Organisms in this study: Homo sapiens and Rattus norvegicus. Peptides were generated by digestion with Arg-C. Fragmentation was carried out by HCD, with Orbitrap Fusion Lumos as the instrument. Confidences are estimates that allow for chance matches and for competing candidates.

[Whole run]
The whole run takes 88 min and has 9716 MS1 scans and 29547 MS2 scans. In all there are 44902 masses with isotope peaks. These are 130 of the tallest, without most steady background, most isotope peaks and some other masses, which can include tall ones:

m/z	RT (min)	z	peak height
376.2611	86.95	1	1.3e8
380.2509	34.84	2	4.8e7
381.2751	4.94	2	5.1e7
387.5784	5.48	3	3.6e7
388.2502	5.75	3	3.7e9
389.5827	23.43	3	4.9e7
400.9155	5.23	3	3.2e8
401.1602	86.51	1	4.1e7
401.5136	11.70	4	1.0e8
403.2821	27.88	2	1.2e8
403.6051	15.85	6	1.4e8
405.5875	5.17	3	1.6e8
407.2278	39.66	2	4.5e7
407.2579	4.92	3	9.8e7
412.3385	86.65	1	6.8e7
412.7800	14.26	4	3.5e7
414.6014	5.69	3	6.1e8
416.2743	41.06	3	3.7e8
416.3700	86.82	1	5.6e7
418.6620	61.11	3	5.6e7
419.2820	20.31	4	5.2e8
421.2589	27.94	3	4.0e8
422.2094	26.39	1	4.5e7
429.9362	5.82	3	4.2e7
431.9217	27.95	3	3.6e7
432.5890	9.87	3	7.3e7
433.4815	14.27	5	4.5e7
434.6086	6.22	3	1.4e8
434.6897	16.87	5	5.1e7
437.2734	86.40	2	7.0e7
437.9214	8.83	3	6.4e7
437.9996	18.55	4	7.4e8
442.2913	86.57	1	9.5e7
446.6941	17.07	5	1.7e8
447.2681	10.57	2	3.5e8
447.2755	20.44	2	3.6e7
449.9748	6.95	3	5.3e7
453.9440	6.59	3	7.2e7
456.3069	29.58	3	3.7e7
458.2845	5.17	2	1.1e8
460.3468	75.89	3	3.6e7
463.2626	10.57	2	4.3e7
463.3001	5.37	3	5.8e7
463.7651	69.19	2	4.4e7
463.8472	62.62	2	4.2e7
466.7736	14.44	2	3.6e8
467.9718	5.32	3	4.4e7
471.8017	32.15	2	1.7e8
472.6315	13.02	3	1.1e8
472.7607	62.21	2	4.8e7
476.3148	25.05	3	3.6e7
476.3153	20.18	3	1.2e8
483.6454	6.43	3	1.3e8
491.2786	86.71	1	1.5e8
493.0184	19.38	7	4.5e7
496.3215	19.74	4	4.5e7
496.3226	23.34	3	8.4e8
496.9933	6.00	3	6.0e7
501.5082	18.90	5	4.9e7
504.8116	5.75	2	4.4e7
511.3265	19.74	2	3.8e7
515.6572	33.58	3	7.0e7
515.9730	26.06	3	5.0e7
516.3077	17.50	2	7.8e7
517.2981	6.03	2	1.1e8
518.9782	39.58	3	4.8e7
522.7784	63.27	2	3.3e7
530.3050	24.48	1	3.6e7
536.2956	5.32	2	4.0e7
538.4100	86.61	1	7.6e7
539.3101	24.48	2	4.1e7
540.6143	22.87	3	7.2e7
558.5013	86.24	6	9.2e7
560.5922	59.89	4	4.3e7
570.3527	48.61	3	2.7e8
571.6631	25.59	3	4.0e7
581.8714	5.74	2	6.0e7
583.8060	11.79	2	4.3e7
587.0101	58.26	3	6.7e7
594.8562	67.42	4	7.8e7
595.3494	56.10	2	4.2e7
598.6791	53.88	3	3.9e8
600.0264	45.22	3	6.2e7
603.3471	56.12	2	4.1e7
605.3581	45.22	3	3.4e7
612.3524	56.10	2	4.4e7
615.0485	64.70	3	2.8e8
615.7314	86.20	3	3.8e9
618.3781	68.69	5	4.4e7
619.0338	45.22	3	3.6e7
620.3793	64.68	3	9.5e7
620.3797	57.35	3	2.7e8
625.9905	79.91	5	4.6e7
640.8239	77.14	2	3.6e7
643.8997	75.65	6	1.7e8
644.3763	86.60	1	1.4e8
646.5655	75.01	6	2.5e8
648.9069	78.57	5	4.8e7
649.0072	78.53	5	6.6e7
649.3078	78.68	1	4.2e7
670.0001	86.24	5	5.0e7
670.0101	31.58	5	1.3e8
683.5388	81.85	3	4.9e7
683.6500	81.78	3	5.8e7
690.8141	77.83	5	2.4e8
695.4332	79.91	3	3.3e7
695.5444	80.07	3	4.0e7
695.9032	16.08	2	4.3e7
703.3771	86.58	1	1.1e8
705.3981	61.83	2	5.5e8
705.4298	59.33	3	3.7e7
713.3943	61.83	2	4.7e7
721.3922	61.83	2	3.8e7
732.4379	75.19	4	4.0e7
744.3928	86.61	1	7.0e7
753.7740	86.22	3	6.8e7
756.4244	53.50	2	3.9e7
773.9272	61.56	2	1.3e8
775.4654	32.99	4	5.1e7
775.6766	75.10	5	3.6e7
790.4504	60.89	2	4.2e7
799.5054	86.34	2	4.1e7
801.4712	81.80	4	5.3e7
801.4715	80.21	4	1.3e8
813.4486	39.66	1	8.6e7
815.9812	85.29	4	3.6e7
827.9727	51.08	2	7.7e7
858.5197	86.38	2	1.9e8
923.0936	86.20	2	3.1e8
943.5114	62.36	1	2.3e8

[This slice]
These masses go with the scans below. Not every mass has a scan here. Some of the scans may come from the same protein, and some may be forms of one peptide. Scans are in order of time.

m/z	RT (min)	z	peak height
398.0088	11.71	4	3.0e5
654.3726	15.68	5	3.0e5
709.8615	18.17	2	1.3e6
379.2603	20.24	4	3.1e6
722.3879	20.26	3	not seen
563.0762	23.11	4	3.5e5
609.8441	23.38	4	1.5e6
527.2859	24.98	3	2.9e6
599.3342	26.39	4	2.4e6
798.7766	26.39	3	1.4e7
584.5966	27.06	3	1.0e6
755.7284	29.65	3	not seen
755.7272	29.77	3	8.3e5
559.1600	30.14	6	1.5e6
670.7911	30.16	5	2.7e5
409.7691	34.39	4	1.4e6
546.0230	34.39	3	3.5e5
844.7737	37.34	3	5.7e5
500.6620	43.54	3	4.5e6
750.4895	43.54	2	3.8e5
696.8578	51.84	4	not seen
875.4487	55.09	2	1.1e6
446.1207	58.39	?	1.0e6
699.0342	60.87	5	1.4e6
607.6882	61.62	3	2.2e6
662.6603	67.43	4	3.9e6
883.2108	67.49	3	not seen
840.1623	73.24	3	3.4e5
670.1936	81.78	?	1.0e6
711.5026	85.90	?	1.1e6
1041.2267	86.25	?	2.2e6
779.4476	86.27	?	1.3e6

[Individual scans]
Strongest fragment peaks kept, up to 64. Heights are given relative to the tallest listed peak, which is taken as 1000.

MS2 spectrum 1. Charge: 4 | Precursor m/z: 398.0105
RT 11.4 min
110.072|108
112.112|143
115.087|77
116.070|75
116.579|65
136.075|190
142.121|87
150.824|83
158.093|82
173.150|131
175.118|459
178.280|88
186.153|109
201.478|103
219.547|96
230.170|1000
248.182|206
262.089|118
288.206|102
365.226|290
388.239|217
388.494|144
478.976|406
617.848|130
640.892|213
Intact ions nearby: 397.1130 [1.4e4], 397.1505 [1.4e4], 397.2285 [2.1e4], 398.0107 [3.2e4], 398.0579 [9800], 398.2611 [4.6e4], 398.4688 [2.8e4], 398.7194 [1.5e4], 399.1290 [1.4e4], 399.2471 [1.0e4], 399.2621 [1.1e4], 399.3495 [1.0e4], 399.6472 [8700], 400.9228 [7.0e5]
Proposed sequence: not identified

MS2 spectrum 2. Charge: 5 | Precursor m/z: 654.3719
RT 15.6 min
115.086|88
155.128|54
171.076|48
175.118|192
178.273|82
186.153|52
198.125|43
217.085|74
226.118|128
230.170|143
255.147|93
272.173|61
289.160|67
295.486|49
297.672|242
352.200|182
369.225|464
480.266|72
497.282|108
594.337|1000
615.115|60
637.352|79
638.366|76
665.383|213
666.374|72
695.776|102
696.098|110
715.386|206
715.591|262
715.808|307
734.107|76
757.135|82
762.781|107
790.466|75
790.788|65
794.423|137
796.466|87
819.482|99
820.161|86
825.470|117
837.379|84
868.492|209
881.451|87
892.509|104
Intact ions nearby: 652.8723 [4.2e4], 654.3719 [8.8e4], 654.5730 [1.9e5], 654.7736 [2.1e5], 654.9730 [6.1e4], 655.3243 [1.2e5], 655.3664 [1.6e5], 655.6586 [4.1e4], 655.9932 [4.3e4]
Proposed sequence: [TMT6plex]-K[TMT6plex]NK[TMT6plex]QK[TMT6plex]TPGNGDGGSTSEAPQPPR (prob. 90%)
Matched peaks: 594.337 is y5 | 369.225 is y3 | 297.672 is y5(2+) | 665.383 is y6 | 868.492 is b17(3+) | 175.118 is y1 | 352.200 is y3-NH3 | 230.170 is intact tag | 794.423 is y7 | 226.118 is int. PQ | 825.470 is b16(3+) | 497.282 is y4 | 762.781 is b14(3+) | 255.147 is y2-NH3 | 796.466 is b15(3+) | 881.451 is y8 | 480.266 is y4-NH3 | 289.160 is y5-NH3(2+) | 272.173 is y2 | 198.125 is int. PQ-CO

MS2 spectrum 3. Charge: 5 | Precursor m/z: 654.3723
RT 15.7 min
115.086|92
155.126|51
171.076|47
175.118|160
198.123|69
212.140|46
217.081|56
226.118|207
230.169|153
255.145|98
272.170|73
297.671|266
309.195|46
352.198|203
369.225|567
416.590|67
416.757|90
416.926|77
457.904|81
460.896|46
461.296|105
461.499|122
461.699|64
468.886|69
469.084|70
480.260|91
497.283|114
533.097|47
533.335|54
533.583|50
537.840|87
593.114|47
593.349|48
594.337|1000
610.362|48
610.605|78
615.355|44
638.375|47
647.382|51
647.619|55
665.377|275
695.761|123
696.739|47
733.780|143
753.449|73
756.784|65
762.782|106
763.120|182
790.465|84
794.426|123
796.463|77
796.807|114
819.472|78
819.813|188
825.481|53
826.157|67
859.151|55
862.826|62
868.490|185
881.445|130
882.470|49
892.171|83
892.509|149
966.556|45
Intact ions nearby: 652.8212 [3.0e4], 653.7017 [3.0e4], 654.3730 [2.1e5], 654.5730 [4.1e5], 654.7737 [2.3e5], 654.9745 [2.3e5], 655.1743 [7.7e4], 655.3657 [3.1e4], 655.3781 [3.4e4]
The same precursor as scan 2 and at about the same time. Shared peaks include scan 2's y2, y3, y4, y5, y5(2+), y6, y7 and y8.
Proposed sequence: [TMT6plex]-K[TMT6plex]NK[TMT6plex]QK[TMT6plex]TPGNGDGGSTSEAPQPPR (prob. 99%)
Matched peaks: 594.337 is y5 | 369.225 is y3 | 665.377 is y6 | 297.671 is y5(2+) | 226.118 is int. PQ | 352.198 is y3-NH3 | 868.490 is b17(3+) | 763.120 is b14(3+) iso1 | 175.118 is y1 | 230.169 is intact tag | 892.509 is b18(3+) iso1 | 733.780 is b13(3+) | 881.445 is y8 | 794.426 is y7 | 695.761 is b11(3+) | 497.283 is y4 | 762.782 is b14(3+) | 255.145 is y2-NH3 | 480.260 is y4-NH3 | 892.171 is b18(3+) | 796.463 is b15(3+) | 272.170 is y2 | 198.123 is int. PQ-CO | 217.081 is int. SE | 825.481 is b16(3+)

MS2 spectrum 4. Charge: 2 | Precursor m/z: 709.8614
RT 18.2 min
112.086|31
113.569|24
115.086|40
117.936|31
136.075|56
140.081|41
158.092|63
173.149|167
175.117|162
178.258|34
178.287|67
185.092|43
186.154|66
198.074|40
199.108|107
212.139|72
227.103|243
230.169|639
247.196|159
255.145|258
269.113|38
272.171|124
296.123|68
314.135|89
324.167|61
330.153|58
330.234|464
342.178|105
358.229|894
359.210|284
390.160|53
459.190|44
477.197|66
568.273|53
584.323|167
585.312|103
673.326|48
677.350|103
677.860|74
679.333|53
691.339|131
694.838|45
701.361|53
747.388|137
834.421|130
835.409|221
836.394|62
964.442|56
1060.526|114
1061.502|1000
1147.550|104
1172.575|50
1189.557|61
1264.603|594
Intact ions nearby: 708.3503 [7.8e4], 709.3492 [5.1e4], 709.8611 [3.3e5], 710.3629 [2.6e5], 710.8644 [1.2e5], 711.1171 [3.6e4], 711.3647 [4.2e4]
Proposed sequence: [TMT6plex]-QPEYSPESPR (prob. 99%)
Matched peaks: 1061.502 is y9 | 358.229 is b1 | 230.169 is intact tag | 330.234 is a1 | 359.210 is y3 | 255.145 is y2-NH3 | 227.103 is int. PE | 835.409 is y7 | 584.323 is b3 | 175.117 is y1 | 747.388 is b4 | 834.421 is b5 | 272.171 is y2 | 1060.526 is b7 | 199.108 is int. PE-CO | 342.178 is y3-NH3 | 1147.550 is b8 | 314.135 is int. SPE | 296.123 is int. SPE-H2O | 477.197 is int. PEYS | 158.092 is y1-NH3 | 136.075 is imm(Y) | 964.442 is y8 | 568.273 is y5-NH3 | 185.092 is int. SP | 112.086 is imm(R-NH3)

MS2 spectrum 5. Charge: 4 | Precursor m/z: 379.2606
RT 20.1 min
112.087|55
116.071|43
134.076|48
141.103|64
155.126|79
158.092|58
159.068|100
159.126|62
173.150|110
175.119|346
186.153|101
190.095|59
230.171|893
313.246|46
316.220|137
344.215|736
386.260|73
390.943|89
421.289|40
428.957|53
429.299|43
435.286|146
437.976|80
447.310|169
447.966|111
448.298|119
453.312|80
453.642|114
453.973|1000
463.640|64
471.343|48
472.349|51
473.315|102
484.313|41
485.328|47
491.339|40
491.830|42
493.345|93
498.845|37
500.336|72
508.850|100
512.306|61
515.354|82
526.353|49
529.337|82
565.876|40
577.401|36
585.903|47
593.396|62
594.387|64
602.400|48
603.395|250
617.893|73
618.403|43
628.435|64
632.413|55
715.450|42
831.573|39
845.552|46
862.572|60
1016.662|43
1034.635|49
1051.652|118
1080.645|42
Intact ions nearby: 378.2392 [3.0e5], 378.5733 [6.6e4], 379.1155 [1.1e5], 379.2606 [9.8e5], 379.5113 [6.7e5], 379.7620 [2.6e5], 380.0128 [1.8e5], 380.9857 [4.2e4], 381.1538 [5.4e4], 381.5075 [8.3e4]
Proposed sequence: [TMT6plex]-NPAK[TMT6plex]LK[TMT6plex]R (prob. 95%)
Matched peaks: 230.171 is intact tag | 344.215 is b1 | 175.119 is y1 | 447.310 is b6(3+) | 435.286 is b4(2+) | 316.220 is a1 | 493.345 is y4-NH3(2+) | 390.943 is y6(3+) | 515.354 is y2-NH3 | 628.435 is y3-NH3 | 512.306 is b3 | 158.092 is y1-NH3 | 112.087 is imm(R-NH3) | 526.353 is int. PAK[TMT6plex] | 585.903 is y6(2+) | 491.830 is b5(2+) | 484.313 is a3 | 577.401 is y6-NH3(2+)

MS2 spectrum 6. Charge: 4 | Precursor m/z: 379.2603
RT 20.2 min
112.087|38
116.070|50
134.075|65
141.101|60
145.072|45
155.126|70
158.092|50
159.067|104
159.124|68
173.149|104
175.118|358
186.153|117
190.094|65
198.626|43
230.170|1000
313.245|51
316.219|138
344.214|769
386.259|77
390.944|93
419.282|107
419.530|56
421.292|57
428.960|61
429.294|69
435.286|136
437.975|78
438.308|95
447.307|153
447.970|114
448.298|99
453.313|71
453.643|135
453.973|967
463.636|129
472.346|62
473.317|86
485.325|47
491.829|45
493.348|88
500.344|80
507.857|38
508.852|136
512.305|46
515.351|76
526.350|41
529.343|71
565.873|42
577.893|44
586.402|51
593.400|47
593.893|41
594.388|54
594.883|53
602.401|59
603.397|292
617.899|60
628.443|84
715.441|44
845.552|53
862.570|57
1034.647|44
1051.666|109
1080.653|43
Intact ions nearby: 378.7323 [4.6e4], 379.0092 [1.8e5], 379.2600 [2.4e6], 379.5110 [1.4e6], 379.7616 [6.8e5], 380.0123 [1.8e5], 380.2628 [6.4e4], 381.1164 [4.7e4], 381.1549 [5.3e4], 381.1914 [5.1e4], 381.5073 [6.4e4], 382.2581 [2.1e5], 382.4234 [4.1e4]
The same precursor as scan 5 and at about the same time. The peaks in common include scan 5's b1, b3, b4(2+), b5(2+), b6(3+), y1 and y6(3+).
Proposed sequence: [TMT6plex]-NPAK[TMT6plex]LK[TMT6plex]R (prob. 98%)
Matched peaks: 230.170 is intact tag | 344.214 is b1 | 175.118 is y1 | 447.307 is b6(3+) | 316.219 is a1 | 435.286 is b4(2+) | 390.944 is y6(3+) | 493.348 is y4-NH3(2+) | 628.443 is y3-NH3 | 515.351 is y2-NH3 | 158.092 is y1-NH3 | 512.305 is b3 | 491.829 is b5(2+) | 112.087 is imm(R-NH3)

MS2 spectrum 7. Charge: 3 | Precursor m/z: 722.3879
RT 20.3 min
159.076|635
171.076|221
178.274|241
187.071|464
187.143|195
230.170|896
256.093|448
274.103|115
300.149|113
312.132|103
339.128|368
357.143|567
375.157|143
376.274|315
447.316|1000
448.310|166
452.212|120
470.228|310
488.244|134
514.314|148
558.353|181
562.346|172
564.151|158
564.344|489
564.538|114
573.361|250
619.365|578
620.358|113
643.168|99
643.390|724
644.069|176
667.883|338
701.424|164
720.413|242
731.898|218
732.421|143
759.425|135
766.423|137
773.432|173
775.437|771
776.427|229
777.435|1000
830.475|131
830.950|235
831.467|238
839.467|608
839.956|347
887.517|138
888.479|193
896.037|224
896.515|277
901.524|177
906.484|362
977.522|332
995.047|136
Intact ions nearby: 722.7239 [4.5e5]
Proposed sequence: DASTLQSQK[TMT6plex]AEGTGDAK[TMT6plex] (prob. 99%)
Matched peaks: 447.316 is y2 | 777.435 is y6 | 230.170 is intact tag | 775.437 is y11(2+) | 159.076 is a2 | 839.467 is y12(2+) | 619.365 is y4 | 357.143 is b4-H2O | 187.071 is b2 | 256.093 is b3-H2O | 906.484 is y7 | 667.883 is y9(2+) | 977.522 is y8 | 376.274 is y1 | 470.228 is b5-H2O | 573.361 is int. SQK[TMT6plex] | 720.413 is y5 | 830.950 is y12-NH3(2+) | 888.479 is y7-H2O | 562.346 is y3 | 375.157 is b4 | 766.423 is y11-H2O(2+) | 759.425 is y6-H2O | 488.244 is b5 | 830.475 is y12-H2O(2+) | 274.103 is b3

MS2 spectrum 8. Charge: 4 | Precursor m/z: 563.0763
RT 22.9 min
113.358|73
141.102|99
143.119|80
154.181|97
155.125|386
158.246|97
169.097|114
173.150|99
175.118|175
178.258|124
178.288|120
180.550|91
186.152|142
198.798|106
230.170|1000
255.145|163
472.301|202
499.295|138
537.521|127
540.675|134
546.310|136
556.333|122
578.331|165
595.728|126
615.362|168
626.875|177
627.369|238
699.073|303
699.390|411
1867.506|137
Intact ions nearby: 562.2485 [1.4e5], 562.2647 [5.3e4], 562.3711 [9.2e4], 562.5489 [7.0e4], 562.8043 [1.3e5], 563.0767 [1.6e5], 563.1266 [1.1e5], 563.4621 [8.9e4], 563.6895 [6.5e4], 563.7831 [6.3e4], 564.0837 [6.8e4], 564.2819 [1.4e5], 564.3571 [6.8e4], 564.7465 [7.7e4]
Proposed sequence: [TMT6plex]-AGLGSPERPPK[TMT6plex]TSPGSPR (prob. 60%)
Matched peaks: 230.170 is intact tag | 626.875 is y10(2+) | 175.118 is y1 | 615.362 is b5 | 578.331 is y9(2+) | 255.145 is y2-NH3 | 499.295 is b8(2+)

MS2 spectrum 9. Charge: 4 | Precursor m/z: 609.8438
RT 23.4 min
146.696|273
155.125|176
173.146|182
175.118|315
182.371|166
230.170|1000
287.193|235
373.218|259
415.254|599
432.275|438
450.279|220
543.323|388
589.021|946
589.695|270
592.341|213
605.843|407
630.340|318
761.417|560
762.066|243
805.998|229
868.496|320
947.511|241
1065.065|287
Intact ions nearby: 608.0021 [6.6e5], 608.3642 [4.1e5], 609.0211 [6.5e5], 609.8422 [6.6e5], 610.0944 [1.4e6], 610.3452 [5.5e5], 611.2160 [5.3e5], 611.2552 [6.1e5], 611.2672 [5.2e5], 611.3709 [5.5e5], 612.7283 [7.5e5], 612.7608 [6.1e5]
Proposed sequence: [TMT6plex]-GQQSAEEENFK[TMT6plex]K[TMT6plex]PTR (prob. 99%)
Matched peaks: 230.170 is intact tag | 415.254 is b2 | 868.496 is y10(2+) | 630.340 is b4 | 175.118 is y1 | 373.218 is y3 | 947.511 is y12(2+) | 287.193 is b1 | 450.279 is y7(3+)

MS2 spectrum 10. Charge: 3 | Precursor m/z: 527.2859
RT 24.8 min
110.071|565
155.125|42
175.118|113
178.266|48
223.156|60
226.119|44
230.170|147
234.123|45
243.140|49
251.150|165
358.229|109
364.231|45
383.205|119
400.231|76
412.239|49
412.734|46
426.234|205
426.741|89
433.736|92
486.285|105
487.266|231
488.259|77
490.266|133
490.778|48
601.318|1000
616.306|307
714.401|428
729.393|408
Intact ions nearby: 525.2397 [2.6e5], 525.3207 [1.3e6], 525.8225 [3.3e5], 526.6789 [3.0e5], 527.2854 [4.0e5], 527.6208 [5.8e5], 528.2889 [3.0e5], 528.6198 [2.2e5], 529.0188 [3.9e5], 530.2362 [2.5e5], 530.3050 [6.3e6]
Proposed sequence: [TMT6plex]-QQDLHLESPQR (prob. 99%)
Matched peaks: 601.318 is b3 | 110.071 is imm(H) | 714.401 is b4 | 729.393 is y6 | 616.306 is y5 | 487.266 is y4 | 426.234 is b5(2+) | 251.150 is int. LH | 230.170 is intact tag | 490.266 is y8(2+) | 383.205 is y3-NH3 | 175.118 is y1 | 358.229 is b1 | 486.285 is b2 | 400.231 is y3 | 223.156 is int. LH-CO | 226.119 is int. PQ

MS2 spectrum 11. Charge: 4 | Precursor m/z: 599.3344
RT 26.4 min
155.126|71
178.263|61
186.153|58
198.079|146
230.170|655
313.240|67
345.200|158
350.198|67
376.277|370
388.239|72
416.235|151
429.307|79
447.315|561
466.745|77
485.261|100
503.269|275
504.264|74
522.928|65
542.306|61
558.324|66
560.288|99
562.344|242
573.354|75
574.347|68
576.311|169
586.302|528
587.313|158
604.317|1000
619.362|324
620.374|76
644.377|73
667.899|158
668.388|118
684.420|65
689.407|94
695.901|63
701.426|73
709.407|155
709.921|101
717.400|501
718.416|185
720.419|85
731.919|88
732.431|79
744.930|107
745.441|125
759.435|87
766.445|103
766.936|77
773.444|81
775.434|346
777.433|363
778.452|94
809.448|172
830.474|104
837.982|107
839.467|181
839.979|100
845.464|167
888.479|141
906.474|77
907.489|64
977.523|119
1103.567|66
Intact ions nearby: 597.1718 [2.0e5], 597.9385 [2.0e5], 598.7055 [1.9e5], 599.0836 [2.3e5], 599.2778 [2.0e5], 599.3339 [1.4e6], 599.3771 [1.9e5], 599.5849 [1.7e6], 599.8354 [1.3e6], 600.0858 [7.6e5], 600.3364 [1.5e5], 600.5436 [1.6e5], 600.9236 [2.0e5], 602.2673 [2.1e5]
Relative to scan 7, this peptide measures about 229.17 Da heavier. Recurring here: scan 7's y3, y4, y5, y6, y7, y8, y11(2+) and y12(2+). Moved by the same mass: that scan's b2 to 416.235, b3 to 503.269, b4 to 604.317, b5 to 717.400.
Proposed sequence: [TMT6plex]-DASTLQSQK[TMT6plex]AEGTGDAK[TMT6plex] (prob. 99%)
Matched peaks: 604.317 is b4 | 230.170 is intact tag | 447.315 is y2 | 586.302 is b4-H2O | 717.400 is b5 | 376.277 is y1 | 777.433 is y6 | 775.434 is y11(2+) | 619.362 is y4 | 503.269 is b3 | 562.344 is y3 | 839.467 is y12(2+) | 809.448 is b11(2+) | 845.464 is b6 | 345.200 is b1 | 709.407 is b9(2+) | 416.235 is b2 | 888.479 is b13(2+) | 977.523 is y8 | 744.930 is b10(2+) | 485.261 is b3-H2O | 689.407 is a5 | 731.919 is y10(2+) | 720.419 is y5 | 906.474 is y7 | 573.354 is int. SQK[TMT6plex] | 388.239 is a2

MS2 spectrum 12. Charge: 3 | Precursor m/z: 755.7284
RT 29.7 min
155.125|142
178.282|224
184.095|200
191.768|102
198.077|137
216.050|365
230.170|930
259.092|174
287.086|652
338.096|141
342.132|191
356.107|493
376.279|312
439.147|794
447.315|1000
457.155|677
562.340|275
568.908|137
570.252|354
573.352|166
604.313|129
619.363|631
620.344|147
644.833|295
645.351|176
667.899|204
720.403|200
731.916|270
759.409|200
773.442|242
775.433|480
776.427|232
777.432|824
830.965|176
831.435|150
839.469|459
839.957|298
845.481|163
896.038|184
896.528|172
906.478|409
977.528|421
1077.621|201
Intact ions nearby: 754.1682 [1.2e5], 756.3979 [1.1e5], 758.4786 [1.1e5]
Against scan 7, the neutral mass is about 100.02 Da heavier. Recurring here: scan 7's y1, y2, y3, y4, y5, y6, y7 and y8.
Proposed sequence: [TMT6plex]-DASTLQSQK[Succinyl]AEGTGDAK[TMT6plex] (prob. 90%)
Matched peaks: 447.315 is y2 | 230.170 is intact tag | 777.432 is y6 | 619.363 is y4 | 977.528 is y8 | 906.478 is y7 | 376.279 is y1 | 644.833 is b9(2+) | 562.340 is y3 | 759.409 is y6-H2O | 720.403 is y5 | 831.435 is y13(2+) | 604.313 is b4

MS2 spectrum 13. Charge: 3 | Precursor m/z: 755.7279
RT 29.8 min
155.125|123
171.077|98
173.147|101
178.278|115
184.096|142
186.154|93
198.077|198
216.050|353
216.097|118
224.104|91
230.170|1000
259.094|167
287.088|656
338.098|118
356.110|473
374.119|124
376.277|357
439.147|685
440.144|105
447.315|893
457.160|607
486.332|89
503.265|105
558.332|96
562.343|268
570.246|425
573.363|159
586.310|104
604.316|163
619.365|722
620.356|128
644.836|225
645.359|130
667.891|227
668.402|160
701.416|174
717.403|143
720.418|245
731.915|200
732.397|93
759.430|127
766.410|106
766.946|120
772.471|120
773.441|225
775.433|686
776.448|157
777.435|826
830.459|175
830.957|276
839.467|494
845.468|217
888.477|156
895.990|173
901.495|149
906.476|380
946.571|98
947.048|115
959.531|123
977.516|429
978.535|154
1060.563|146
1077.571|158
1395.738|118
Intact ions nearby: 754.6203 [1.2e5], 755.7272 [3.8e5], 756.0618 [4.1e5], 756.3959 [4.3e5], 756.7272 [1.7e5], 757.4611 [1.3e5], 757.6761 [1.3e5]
The same precursor as scan 12 and at about the same time. Recurring here: scan 12's y1, y2, y3, y4, y5, y6, y7 and y8.
Proposed sequence: [TMT6plex]-DASTLQSQK[Succinyl]AEGTGDAK[TMT6plex] (prob. 90%)
Matched peaks: 230.170 is intact tag | 447.315 is y2 | 777.435 is y6 | 619.365 is y4 | 977.516 is y8 | 906.476 is y7 | 376.277 is y1 | 562.343 is y3 | 720.418 is y5 | 644.836 is b9(2+) | 845.468 is b6 | 604.316 is b4 | 888.477 is y7-H2O | 1060.563 is b8 | 717.403 is b5 | 759.430 is y6-H2O | 216.097 is int. GTG | 503.265 is b3 | 586.310 is b4-H2O

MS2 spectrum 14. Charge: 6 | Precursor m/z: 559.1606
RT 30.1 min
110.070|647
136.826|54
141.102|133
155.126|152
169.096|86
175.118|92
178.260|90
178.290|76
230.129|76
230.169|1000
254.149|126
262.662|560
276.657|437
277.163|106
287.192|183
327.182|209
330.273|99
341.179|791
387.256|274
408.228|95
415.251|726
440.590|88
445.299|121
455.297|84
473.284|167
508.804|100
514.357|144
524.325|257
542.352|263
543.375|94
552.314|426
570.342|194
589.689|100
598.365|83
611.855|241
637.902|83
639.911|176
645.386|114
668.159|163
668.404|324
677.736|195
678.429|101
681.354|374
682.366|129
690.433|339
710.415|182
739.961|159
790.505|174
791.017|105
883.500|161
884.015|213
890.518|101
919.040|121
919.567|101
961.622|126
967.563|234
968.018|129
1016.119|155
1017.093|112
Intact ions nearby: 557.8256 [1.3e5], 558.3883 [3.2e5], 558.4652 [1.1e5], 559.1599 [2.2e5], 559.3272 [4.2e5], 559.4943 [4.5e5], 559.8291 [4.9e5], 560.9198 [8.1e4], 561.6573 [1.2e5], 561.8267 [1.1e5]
Proposed sequence: [TMT6plex]-GQHEPSK[TMT6plex]PPPAGETVTGGFGAK[TMT6plex]K[TMT6plex]R (prob. 99%)
Matched peaks: 230.169 is intact tag | 341.179 is b4(2+) | 415.251 is b2 | 110.070 is imm(H) | 276.657 is b3(2+) | 552.314 is b3 | 681.354 is b4 | 690.433 is y9(2+) | 387.256 is a2 | 542.352 is int. PSK[TMT6plex] | 611.855 is b7(2+) | 967.563 is y15(2+) | 677.736 is y16(3+) | 570.342 is y12(3+) | 287.192 is b1 | 639.911 is y8(2+) | 739.961 is y10(2+) | 141.102 is int. PA-CO | 445.299 is int. SK[TMT6plex] | 919.040 is y14(2+) | 645.386 is y15(3+) | 890.518 is y20(3+) | 175.118 is y1 | 440.590 is b8(3+) | 169.096 is int. PA

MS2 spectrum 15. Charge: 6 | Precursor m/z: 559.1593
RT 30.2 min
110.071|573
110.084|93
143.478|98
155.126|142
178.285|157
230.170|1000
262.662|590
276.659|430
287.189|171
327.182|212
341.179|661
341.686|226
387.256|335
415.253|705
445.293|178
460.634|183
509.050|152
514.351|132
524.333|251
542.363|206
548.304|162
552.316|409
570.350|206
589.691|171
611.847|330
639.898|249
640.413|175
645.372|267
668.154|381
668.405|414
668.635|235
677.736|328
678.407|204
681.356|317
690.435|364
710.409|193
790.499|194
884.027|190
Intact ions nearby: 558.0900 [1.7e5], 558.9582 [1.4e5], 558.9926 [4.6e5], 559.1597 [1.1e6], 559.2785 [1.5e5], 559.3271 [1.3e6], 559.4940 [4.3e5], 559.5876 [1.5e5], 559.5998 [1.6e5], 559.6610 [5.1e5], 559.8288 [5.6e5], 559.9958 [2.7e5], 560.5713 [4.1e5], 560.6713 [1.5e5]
Same precursor as scan 14 and at about the same time. Shared peaks include scan 14's b4, b4(2+), b7(2+), y8(2+), y9(2+), y12(3+), y15(3+) and y16(3+).
Proposed sequence: [TMT6plex]-GQHEPSK[TMT6plex]PPPAGETVTGGFGAK[TMT6plex]K[TMT6plex]R (prob. 90%)
Matched peaks: 230.170 is intact tag | 415.253 is b2 | 341.179 is b4(2+) | 110.071 is imm(H) | 276.659 is b3(2+) | 552.316 is b3 | 690.435 is y9(2+) | 387.256 is a2 | 611.847 is b7(2+) | 677.736 is y16(3+) | 681.356 is b4 | 645.372 is y15(3+) | 639.898 is y8(2+) | 570.350 is y12(3+) | 790.499 is y11(2+) | 460.634 is y9(3+) | 287.189 is b1

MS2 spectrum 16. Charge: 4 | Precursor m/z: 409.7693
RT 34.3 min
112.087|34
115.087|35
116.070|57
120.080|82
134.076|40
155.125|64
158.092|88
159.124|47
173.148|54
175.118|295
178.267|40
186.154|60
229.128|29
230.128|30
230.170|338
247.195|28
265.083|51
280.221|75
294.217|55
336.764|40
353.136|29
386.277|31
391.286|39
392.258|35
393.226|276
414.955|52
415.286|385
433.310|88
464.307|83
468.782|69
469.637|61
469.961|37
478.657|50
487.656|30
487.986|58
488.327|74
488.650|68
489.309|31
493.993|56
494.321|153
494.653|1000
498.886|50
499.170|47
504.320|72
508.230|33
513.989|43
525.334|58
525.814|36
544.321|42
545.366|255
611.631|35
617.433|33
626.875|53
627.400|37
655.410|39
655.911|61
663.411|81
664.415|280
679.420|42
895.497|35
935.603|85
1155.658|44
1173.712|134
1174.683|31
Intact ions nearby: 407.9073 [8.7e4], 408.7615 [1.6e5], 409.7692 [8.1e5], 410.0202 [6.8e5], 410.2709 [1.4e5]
Proposed sequence: [TMT6plex]-K[TMT6plex]LAK[TMT6plex]DFAR (prob. 98%)
Matched peaks: 415.286 is b5(3+) | 230.170 is intact tag | 175.118 is y1 | 393.226 is y3 | 158.092 is y1-NH3 | 464.307 is b6(3+) | 120.080 is imm(F) | 468.782 is y6(2+) | 487.986 is b7(3+) | 294.217 is b1(2+) | 112.087 is imm(R-NH3) | 386.277 is b3(2+) | 229.128 is y2-NH3

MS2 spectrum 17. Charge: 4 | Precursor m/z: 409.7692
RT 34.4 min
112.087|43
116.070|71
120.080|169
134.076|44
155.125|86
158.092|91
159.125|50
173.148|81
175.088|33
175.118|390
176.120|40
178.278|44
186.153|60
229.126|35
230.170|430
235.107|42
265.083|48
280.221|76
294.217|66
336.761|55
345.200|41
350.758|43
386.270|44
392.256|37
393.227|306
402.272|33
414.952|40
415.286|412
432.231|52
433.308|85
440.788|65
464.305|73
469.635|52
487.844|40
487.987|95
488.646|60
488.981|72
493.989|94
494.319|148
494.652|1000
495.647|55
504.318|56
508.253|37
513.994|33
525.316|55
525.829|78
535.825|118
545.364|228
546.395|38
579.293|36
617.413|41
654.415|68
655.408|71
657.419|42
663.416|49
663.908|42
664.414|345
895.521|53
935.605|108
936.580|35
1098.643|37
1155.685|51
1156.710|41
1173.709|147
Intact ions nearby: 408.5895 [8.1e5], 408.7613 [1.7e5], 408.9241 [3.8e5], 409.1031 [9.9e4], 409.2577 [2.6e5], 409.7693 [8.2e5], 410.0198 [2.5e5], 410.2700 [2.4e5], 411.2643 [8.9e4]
The same precursor as scan 16 and at about the same time. Shared peaks include scan 16's b1(2+), b5(3+), b6(3+), b7(3+), y1 and y3.
Proposed sequence: [TMT6plex]-K[TMT6plex]LAK[TMT6plex]DFAR (prob. 98%)
Matched peaks: 230.170 is intact tag | 415.286 is b5(3+) | 175.118 is y1 | 393.227 is y3 | 120.080 is imm(F) | 487.987 is b7(3+) | 158.092 is y1-NH3 | 464.305 is b6(3+) | 294.217 is b1(2+) | 525.316 is y7(2+) | 350.758 is b2(2+) | 112.087 is imm(R-NH3) | 176.120 is y1 iso1 | 508.253 is y4 | 229.126 is y2-NH3

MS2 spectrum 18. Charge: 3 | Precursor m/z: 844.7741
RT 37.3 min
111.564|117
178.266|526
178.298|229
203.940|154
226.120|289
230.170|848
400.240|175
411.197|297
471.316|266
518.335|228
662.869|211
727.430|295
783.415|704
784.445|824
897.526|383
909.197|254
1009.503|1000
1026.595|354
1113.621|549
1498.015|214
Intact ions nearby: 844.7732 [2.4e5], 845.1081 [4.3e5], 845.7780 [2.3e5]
Proposed sequence: [TMT6plex]-LQQGAGLESPQGQPEPGAASPQR (prob. 90%)
Matched peaks: 1009.503 is y10 | 230.170 is intact tag | 784.445 is b6 | 783.415 is y8 | 1113.621 is b9 | 897.526 is b7 | 1026.595 is b8 | 411.197 is int. PQGQ | 727.430 is b5 | 226.120 is int. PQ | 471.316 is b2

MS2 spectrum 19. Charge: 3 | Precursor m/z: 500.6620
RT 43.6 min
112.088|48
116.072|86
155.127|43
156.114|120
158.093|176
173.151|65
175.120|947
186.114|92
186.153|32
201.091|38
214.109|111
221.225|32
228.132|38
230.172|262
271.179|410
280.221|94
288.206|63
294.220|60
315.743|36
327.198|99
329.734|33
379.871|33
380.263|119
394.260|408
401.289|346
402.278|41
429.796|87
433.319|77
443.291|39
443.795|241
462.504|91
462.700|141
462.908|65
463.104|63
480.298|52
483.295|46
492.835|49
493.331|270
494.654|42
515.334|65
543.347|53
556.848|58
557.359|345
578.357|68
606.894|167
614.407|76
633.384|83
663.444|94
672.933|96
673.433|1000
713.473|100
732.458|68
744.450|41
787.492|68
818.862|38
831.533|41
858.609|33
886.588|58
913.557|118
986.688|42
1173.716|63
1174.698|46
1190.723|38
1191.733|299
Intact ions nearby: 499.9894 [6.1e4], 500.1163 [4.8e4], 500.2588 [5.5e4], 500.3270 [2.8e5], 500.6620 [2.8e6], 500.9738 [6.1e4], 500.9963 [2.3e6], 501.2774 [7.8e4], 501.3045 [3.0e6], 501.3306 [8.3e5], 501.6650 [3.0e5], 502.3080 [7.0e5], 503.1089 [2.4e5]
Proposed sequence: [TMT6plex]-K[TMT6plex]AEVVQVIR (prob. 99%)
Matched peaks: 175.120 is y1 | 271.179 is y2-NH3 | 394.260 is b3(2+) | 557.359 is b6(2+) | 493.331 is b5(2+) | 230.172 is intact tag | 443.795 is b4(2+) | 158.093 is y1-NH3 | 606.894 is b7(2+) | 913.557 is y8 | 713.473 is y6 | 663.444 is b8(2+) | 614.407 is y5 | 515.334 is y4 | 288.206 is y2 | 294.220 is b1(2+) | 886.588 is b4 | 112.088 is imm(R-NH3) | 494.654 is precursor-H2O(3+) | 329.734 is b2(2+)

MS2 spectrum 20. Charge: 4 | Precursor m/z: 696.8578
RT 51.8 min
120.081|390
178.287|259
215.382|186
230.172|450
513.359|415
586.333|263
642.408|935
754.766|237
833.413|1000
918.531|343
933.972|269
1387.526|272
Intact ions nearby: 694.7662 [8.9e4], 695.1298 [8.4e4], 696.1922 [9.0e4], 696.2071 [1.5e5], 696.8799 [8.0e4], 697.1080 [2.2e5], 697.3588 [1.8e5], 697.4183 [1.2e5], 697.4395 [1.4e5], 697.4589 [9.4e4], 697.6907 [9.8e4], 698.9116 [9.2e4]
Proposed sequence: [TMT6plex]-ALVEFESNPEETREPGSPPSVQR (prob. 60%)
Matched peaks: 833.413 is y15(2+) | 642.408 is b4 | 230.172 is intact tag | 513.359 is b3 | 120.081 is imm(F) | 918.531 is b6 | 586.333 is y5

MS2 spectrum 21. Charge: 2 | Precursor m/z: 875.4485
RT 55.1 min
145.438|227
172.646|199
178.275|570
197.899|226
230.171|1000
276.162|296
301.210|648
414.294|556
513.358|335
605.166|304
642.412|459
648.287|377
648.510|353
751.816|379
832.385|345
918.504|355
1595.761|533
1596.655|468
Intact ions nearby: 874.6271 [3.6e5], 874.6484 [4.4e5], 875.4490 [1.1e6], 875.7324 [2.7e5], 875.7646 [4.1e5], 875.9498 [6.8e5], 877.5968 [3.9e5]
Proposed sequence: [TMT6plex]-ALVEFESNPEETR (prob. 99%)
Matched peaks: 230.171 is intact tag | 301.210 is b1 | 414.294 is b2 | 642.412 is b4 | 918.504 is b6 | 832.385 is y7 | 513.358 is b3 | 276.162 is y2

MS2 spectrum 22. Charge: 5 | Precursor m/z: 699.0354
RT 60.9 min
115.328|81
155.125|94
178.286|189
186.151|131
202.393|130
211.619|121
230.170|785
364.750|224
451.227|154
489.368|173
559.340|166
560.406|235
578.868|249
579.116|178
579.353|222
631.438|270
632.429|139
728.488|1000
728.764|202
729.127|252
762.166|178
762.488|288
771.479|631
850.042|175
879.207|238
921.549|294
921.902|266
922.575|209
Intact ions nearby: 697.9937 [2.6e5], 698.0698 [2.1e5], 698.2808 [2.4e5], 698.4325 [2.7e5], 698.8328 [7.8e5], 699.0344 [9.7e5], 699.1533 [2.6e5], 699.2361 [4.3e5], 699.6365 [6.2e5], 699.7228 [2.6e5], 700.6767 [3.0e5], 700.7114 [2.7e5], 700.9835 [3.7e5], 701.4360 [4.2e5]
Proposed sequence: [TMT6plex]-SIEK[TMT6plex]RDTLALLQK[TMT6plex]QPPQQPAAK[TMT6plex]I isolated at M+1 (prob. 85%)
Matched peaks: 728.488 is y5 | 230.170 is intact tag | 771.479 is b14(3+) | 921.549 is b18(3+) | 631.438 is y4 | 560.406 is y3 | 364.750 is y5(2+) | 850.042 is b11(2+) | 489.368 is y2 | 559.340 is b3

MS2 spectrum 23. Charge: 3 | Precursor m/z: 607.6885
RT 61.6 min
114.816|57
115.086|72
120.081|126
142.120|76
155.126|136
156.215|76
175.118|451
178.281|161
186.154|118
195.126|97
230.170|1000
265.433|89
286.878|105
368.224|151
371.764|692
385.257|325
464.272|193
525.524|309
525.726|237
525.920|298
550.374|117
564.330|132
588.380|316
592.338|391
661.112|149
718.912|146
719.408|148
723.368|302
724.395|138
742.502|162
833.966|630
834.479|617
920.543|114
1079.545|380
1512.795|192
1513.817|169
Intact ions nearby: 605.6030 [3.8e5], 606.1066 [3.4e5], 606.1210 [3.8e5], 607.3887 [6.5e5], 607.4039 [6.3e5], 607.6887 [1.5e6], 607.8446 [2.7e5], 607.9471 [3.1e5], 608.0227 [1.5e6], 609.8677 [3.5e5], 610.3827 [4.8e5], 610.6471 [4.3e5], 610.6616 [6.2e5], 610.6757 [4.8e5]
Proposed sequence: [TMT6plex]-FSQMLQDK[TMT6plex]PLR (prob. 99%)
Matched peaks: 230.170 is intact tag | 371.764 is y4(2+) | 175.118 is y1 | 592.338 is b3 | 1079.545 is b7 | 385.257 is y3 | 723.368 is b4 | 464.272 is b2 | 742.502 is y4 | 368.224 is y3-NH3 | 719.408 is b8(2+) iso1 | 718.912 is b8(2+) | 564.330 is a3 | 120.081 is imm(F)

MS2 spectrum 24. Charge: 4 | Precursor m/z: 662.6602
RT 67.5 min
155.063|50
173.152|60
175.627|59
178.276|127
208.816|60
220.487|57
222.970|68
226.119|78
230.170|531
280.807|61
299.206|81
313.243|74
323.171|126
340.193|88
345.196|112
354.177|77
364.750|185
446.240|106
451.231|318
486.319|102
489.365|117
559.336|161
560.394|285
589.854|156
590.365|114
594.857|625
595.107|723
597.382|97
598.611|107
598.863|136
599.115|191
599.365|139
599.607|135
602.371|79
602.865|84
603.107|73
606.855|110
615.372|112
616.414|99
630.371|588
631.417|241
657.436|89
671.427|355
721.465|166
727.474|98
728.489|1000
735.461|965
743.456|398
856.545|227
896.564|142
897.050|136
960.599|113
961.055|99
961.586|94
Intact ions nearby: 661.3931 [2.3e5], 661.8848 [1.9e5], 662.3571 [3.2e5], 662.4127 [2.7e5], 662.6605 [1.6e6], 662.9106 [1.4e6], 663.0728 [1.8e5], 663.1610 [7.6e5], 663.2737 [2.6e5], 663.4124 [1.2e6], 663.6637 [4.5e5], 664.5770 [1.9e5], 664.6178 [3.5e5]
Proposed sequence: [TMT6plex]-DTLALLQK[TMT6plex]QPPQQPAAK[TMT6plex]I (prob. 99%)
Matched peaks: 728.489 is y5 | 735.461 is b9(2+) | 630.371 is b4 | 230.170 is intact tag | 743.456 is b5 | 671.427 is b8(2+) | 451.231 is int. QPPQ | 560.394 is y3 | 856.545 is b6 | 364.750 is y5(2+) | 559.336 is b3 | 589.854 is y9(2+) | 896.564 is y12(2+) | 323.171 is int. QPP | 489.365 is y2 | 345.196 is b1 | 446.240 is b2 | 727.474 is int. LQK[TMT6plex]Q | 602.371 is a4 | 226.119 is int. QP | 354.177 is int. PQQ

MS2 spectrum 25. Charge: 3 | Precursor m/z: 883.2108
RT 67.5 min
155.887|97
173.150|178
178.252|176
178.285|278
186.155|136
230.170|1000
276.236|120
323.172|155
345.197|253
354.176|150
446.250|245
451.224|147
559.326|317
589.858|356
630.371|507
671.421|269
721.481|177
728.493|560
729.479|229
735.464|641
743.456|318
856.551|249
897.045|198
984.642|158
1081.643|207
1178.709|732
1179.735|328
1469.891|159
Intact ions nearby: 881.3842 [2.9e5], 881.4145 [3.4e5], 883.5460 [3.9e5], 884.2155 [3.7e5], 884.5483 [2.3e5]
The same neutral mass as scan 24, in a different charge state and at about the same time. Shared peaks include scan 24's b3, b4, b5, b6, b8(2+), b9(2+), y5 and y9(2+).
Proposed sequence: [TMT6plex]-DTLALLQK[TMT6plex]QPPQQPAAK[TMT6plex]I (prob. 99%)
Matched peaks: 230.170 is intact tag | 1178.709 is y9 | 735.464 is b9(2+) | 728.493 is y5 | 630.371 is b4 | 589.858 is y9(2+) | 743.456 is b5 | 559.326 is b3 | 671.421 is b8(2+) | 345.197 is b1 | 856.551 is b6 | 446.250 is b2 | 1081.643 is y8 | 1469.891 is b9 | 323.172 is int. QPP | 354.176 is int. PQQ

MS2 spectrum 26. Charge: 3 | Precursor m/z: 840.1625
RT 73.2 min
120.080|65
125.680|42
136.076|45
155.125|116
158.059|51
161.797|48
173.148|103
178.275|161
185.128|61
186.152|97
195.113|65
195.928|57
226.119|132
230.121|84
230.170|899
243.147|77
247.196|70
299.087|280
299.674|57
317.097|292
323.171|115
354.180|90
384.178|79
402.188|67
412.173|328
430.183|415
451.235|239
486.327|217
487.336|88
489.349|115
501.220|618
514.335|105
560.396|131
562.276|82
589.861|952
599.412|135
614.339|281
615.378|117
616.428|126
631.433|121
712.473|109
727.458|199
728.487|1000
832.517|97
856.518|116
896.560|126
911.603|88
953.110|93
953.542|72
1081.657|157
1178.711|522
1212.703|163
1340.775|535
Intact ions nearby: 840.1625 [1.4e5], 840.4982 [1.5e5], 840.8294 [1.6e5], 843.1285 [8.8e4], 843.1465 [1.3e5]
Proposed sequence: [TMT6plex]-DTLALLQK[Succinyl]QPPQQPAAK[TMT6plex]I (prob. 40%)
Matched peaks: 728.487 is y5 | 589.861 is y9(2+) | 230.170 is intact tag | 1340.775 is b9 | 1178.711 is y9 | 1212.703 is b8 | 1081.657 is y8 | 560.396 is y3 | 631.433 is y4 | 323.171 is int. QPP

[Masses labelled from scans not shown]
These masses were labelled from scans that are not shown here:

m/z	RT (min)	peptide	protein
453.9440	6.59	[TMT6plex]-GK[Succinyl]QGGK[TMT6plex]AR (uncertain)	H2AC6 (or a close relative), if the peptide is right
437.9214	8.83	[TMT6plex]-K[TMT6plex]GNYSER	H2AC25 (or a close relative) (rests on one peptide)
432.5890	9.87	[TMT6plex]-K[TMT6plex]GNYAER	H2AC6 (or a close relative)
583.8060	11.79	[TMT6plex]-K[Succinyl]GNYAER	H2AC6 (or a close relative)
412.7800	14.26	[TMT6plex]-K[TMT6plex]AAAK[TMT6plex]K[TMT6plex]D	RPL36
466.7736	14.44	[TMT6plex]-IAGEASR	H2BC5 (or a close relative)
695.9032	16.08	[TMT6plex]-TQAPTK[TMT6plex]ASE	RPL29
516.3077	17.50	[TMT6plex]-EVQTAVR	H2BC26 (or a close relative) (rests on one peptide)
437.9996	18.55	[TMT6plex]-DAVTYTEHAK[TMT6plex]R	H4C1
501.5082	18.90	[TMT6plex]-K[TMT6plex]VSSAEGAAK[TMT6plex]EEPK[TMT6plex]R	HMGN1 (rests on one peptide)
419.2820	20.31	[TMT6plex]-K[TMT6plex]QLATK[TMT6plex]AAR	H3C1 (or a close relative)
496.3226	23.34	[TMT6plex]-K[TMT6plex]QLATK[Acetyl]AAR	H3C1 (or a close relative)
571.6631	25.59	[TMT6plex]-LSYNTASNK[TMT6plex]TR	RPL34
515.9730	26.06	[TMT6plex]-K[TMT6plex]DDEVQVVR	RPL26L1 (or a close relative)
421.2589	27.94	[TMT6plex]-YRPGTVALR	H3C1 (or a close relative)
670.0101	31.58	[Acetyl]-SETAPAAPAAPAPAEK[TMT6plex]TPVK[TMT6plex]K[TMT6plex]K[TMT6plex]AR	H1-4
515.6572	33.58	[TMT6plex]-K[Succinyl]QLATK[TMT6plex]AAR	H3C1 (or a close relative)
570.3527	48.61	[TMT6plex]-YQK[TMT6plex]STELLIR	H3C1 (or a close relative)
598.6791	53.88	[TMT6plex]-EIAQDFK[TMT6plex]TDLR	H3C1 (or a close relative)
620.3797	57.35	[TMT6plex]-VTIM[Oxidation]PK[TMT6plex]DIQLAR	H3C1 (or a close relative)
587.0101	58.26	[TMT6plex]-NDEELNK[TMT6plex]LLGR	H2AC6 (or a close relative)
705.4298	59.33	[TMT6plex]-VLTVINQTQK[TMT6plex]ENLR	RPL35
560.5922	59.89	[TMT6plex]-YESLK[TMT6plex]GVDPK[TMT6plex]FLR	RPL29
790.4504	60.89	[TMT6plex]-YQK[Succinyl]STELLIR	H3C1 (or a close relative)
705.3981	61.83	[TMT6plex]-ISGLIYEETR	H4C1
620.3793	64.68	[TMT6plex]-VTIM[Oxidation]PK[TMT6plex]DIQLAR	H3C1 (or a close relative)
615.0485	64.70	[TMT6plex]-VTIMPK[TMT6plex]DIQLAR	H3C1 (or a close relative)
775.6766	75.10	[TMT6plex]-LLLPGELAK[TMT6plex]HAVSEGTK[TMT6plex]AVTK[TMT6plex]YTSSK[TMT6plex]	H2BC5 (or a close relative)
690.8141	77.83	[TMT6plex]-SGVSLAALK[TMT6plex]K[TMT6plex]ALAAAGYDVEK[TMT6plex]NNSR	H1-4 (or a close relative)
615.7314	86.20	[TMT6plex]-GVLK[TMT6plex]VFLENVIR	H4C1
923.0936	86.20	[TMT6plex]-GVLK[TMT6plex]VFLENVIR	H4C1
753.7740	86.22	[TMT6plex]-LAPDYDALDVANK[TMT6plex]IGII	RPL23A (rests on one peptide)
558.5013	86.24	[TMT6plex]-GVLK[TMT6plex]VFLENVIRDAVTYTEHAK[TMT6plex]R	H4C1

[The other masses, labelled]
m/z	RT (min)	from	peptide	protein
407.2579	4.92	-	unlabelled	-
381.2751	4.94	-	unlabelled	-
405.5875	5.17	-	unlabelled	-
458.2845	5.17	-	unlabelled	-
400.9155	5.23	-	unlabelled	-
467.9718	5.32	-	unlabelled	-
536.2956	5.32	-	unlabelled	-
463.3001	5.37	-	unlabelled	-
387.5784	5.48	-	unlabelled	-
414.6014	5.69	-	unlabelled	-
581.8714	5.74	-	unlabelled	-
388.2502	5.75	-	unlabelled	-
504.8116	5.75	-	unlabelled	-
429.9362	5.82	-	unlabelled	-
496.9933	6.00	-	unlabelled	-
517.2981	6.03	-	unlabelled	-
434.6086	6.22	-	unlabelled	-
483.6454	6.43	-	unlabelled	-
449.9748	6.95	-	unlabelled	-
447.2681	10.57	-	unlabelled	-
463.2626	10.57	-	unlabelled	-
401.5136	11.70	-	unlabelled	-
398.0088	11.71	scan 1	unlabelled	-
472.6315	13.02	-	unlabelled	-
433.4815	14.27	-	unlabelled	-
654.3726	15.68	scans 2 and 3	[TMT6plex]-K[TMT6plex]NK[TMT6plex]QK[TMT6plex]TPGNGDGGSTSEAPQPPR	MORF4L2
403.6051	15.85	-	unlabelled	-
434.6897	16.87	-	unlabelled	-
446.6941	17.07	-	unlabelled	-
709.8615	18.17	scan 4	[TMT6plex]-QPEYSPESPR	CCDC86
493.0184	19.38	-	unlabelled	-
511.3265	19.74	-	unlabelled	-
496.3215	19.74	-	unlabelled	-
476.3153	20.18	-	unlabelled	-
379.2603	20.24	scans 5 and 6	[TMT6plex]-NPAK[TMT6plex]LK[TMT6plex]R	CCDC86
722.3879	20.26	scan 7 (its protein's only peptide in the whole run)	DASTLQSQK[TMT6plex]AEGTGDAK[TMT6plex]	HMGN4 (rests on one peptide)
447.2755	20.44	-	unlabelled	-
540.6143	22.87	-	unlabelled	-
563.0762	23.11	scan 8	[TMT6plex]-AGLGSPERPPK[TMT6plex]TSPGSPR (uncertain)	CCDC86, if the peptide is right
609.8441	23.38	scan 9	[TMT6plex]-GQQSAEEENFK[TMT6plex]K[TMT6plex]PTR	MORF4L2
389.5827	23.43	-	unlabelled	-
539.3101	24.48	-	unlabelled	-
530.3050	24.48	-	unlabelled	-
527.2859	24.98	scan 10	[TMT6plex]-QQDLHLESPQR	CCDC86
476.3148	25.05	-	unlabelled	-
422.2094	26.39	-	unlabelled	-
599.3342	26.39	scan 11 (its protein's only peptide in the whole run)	[TMT6plex]-DASTLQSQK[TMT6plex]AEGTGDAK[TMT6plex]	HMGN4 (rests on one peptide)
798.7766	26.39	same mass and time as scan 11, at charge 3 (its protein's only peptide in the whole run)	[TMT6plex]-DASTLQSQK[TMT6plex]AEGTGDAK[TMT6plex]	HMGN4 (rests on one peptide)
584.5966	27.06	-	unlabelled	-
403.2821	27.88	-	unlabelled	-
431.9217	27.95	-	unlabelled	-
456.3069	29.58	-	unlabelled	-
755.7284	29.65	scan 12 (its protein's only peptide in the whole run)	[TMT6plex]-DASTLQSQK[Succinyl]AEGTGDAK[TMT6plex]	HMGN4 (rests on one peptide)
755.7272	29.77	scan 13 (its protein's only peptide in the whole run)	[TMT6plex]-DASTLQSQK[Succinyl]AEGTGDAK[TMT6plex]	HMGN4 (rests on one peptide)
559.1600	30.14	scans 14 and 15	[TMT6plex]-GQHEPSK[TMT6plex]PPPAGETVTGGFGAK[TMT6plex]K[TMT6plex]R	CCDC86
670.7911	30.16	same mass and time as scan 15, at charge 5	[TMT6plex]-GQHEPSK[TMT6plex]PPPAGETVTGGFGAK[TMT6plex]K[TMT6plex]R	CCDC86
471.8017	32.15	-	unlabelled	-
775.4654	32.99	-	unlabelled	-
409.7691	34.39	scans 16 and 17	[TMT6plex]-K[TMT6plex]LAK[TMT6plex]DFAR	CCDC86
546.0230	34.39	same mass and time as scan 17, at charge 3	[TMT6plex]-K[TMT6plex]LAK[TMT6plex]DFAR	CCDC86
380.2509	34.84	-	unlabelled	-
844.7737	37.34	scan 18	[TMT6plex]-LQQGAGLESPQGQPEPGAASPQR	CCDC86
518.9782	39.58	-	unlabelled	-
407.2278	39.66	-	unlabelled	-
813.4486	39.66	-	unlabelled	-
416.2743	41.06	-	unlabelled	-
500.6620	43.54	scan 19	[TMT6plex]-K[TMT6plex]AEVVQVIR	CCDC86
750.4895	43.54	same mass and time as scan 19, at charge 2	[TMT6plex]-K[TMT6plex]AEVVQVIR	CCDC86
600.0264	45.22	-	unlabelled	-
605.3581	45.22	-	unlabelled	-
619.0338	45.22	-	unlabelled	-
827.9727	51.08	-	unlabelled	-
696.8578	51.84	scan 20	[TMT6plex]-ALVEFESNPEETREPGSPPSVQR (uncertain)	CCDC86, if the peptide is right
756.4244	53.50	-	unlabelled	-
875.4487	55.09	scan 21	[TMT6plex]-ALVEFESNPEETR	CCDC86
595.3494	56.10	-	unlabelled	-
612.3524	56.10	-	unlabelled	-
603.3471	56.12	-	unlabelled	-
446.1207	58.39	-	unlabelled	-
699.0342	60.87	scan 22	[TMT6plex]-SIEK[TMT6plex]RDTLALLQK[TMT6plex]QPPQQPAAK[TMT6plex]I isolated at M+1	CCDC86
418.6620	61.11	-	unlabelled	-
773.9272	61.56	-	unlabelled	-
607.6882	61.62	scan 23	[TMT6plex]-FSQMLQDK[TMT6plex]PLR	CCDC86
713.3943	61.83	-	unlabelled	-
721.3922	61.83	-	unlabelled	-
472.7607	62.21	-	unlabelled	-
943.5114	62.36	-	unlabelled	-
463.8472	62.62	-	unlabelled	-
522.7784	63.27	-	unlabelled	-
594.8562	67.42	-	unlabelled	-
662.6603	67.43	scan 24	[TMT6plex]-DTLALLQK[TMT6plex]QPPQQPAAK[TMT6plex]I	CCDC86
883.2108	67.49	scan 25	[TMT6plex]-DTLALLQK[TMT6plex]QPPQQPAAK[TMT6plex]I	CCDC86
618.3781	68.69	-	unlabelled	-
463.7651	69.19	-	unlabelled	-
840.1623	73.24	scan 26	[TMT6plex]-DTLALLQK[Succinyl]QPPQQPAAK[TMT6plex]I (only a guess)	CCDC86, if the peptide is right
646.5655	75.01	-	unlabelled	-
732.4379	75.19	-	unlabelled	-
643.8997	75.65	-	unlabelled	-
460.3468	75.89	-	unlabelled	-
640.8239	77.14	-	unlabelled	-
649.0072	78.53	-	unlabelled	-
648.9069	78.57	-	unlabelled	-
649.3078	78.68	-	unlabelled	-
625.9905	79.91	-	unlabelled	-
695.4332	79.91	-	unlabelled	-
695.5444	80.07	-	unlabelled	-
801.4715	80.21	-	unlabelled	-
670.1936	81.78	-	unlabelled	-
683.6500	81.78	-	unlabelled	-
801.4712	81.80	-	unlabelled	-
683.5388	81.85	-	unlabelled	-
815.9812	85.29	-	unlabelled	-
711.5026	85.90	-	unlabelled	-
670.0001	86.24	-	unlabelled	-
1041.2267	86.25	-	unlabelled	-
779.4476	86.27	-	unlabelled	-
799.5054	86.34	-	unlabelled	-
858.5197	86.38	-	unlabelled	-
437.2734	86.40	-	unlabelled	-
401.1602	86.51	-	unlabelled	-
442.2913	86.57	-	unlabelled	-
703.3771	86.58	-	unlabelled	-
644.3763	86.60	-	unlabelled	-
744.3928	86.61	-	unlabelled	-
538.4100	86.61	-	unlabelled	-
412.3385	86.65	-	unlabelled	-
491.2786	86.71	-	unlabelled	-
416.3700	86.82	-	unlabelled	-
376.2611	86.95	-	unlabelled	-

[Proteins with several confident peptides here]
- Scans 2, 3 and 9: 2 peptides of Mortality factor 4-like protein 2 (MORF4L2, Q15014, Homo sapiens). These scans cover residues 12-26 and 77-99 of its 288 residues.
- Scans 4, 5, 6, 10, 14, 15, 16, 17, 18, 19, 21, 22, 23, 24 and 25: 11 peptides of Coiled-coil domain-containing protein 86 (CCDC86, Q9H6F5, Homo sapiens). These scans cover residues 31-43, 72-115, 191-214, 254-264, 278-285, 315-330 and 338-360 of its 360 residues. Scans 8, 20 and 26 may belong here too.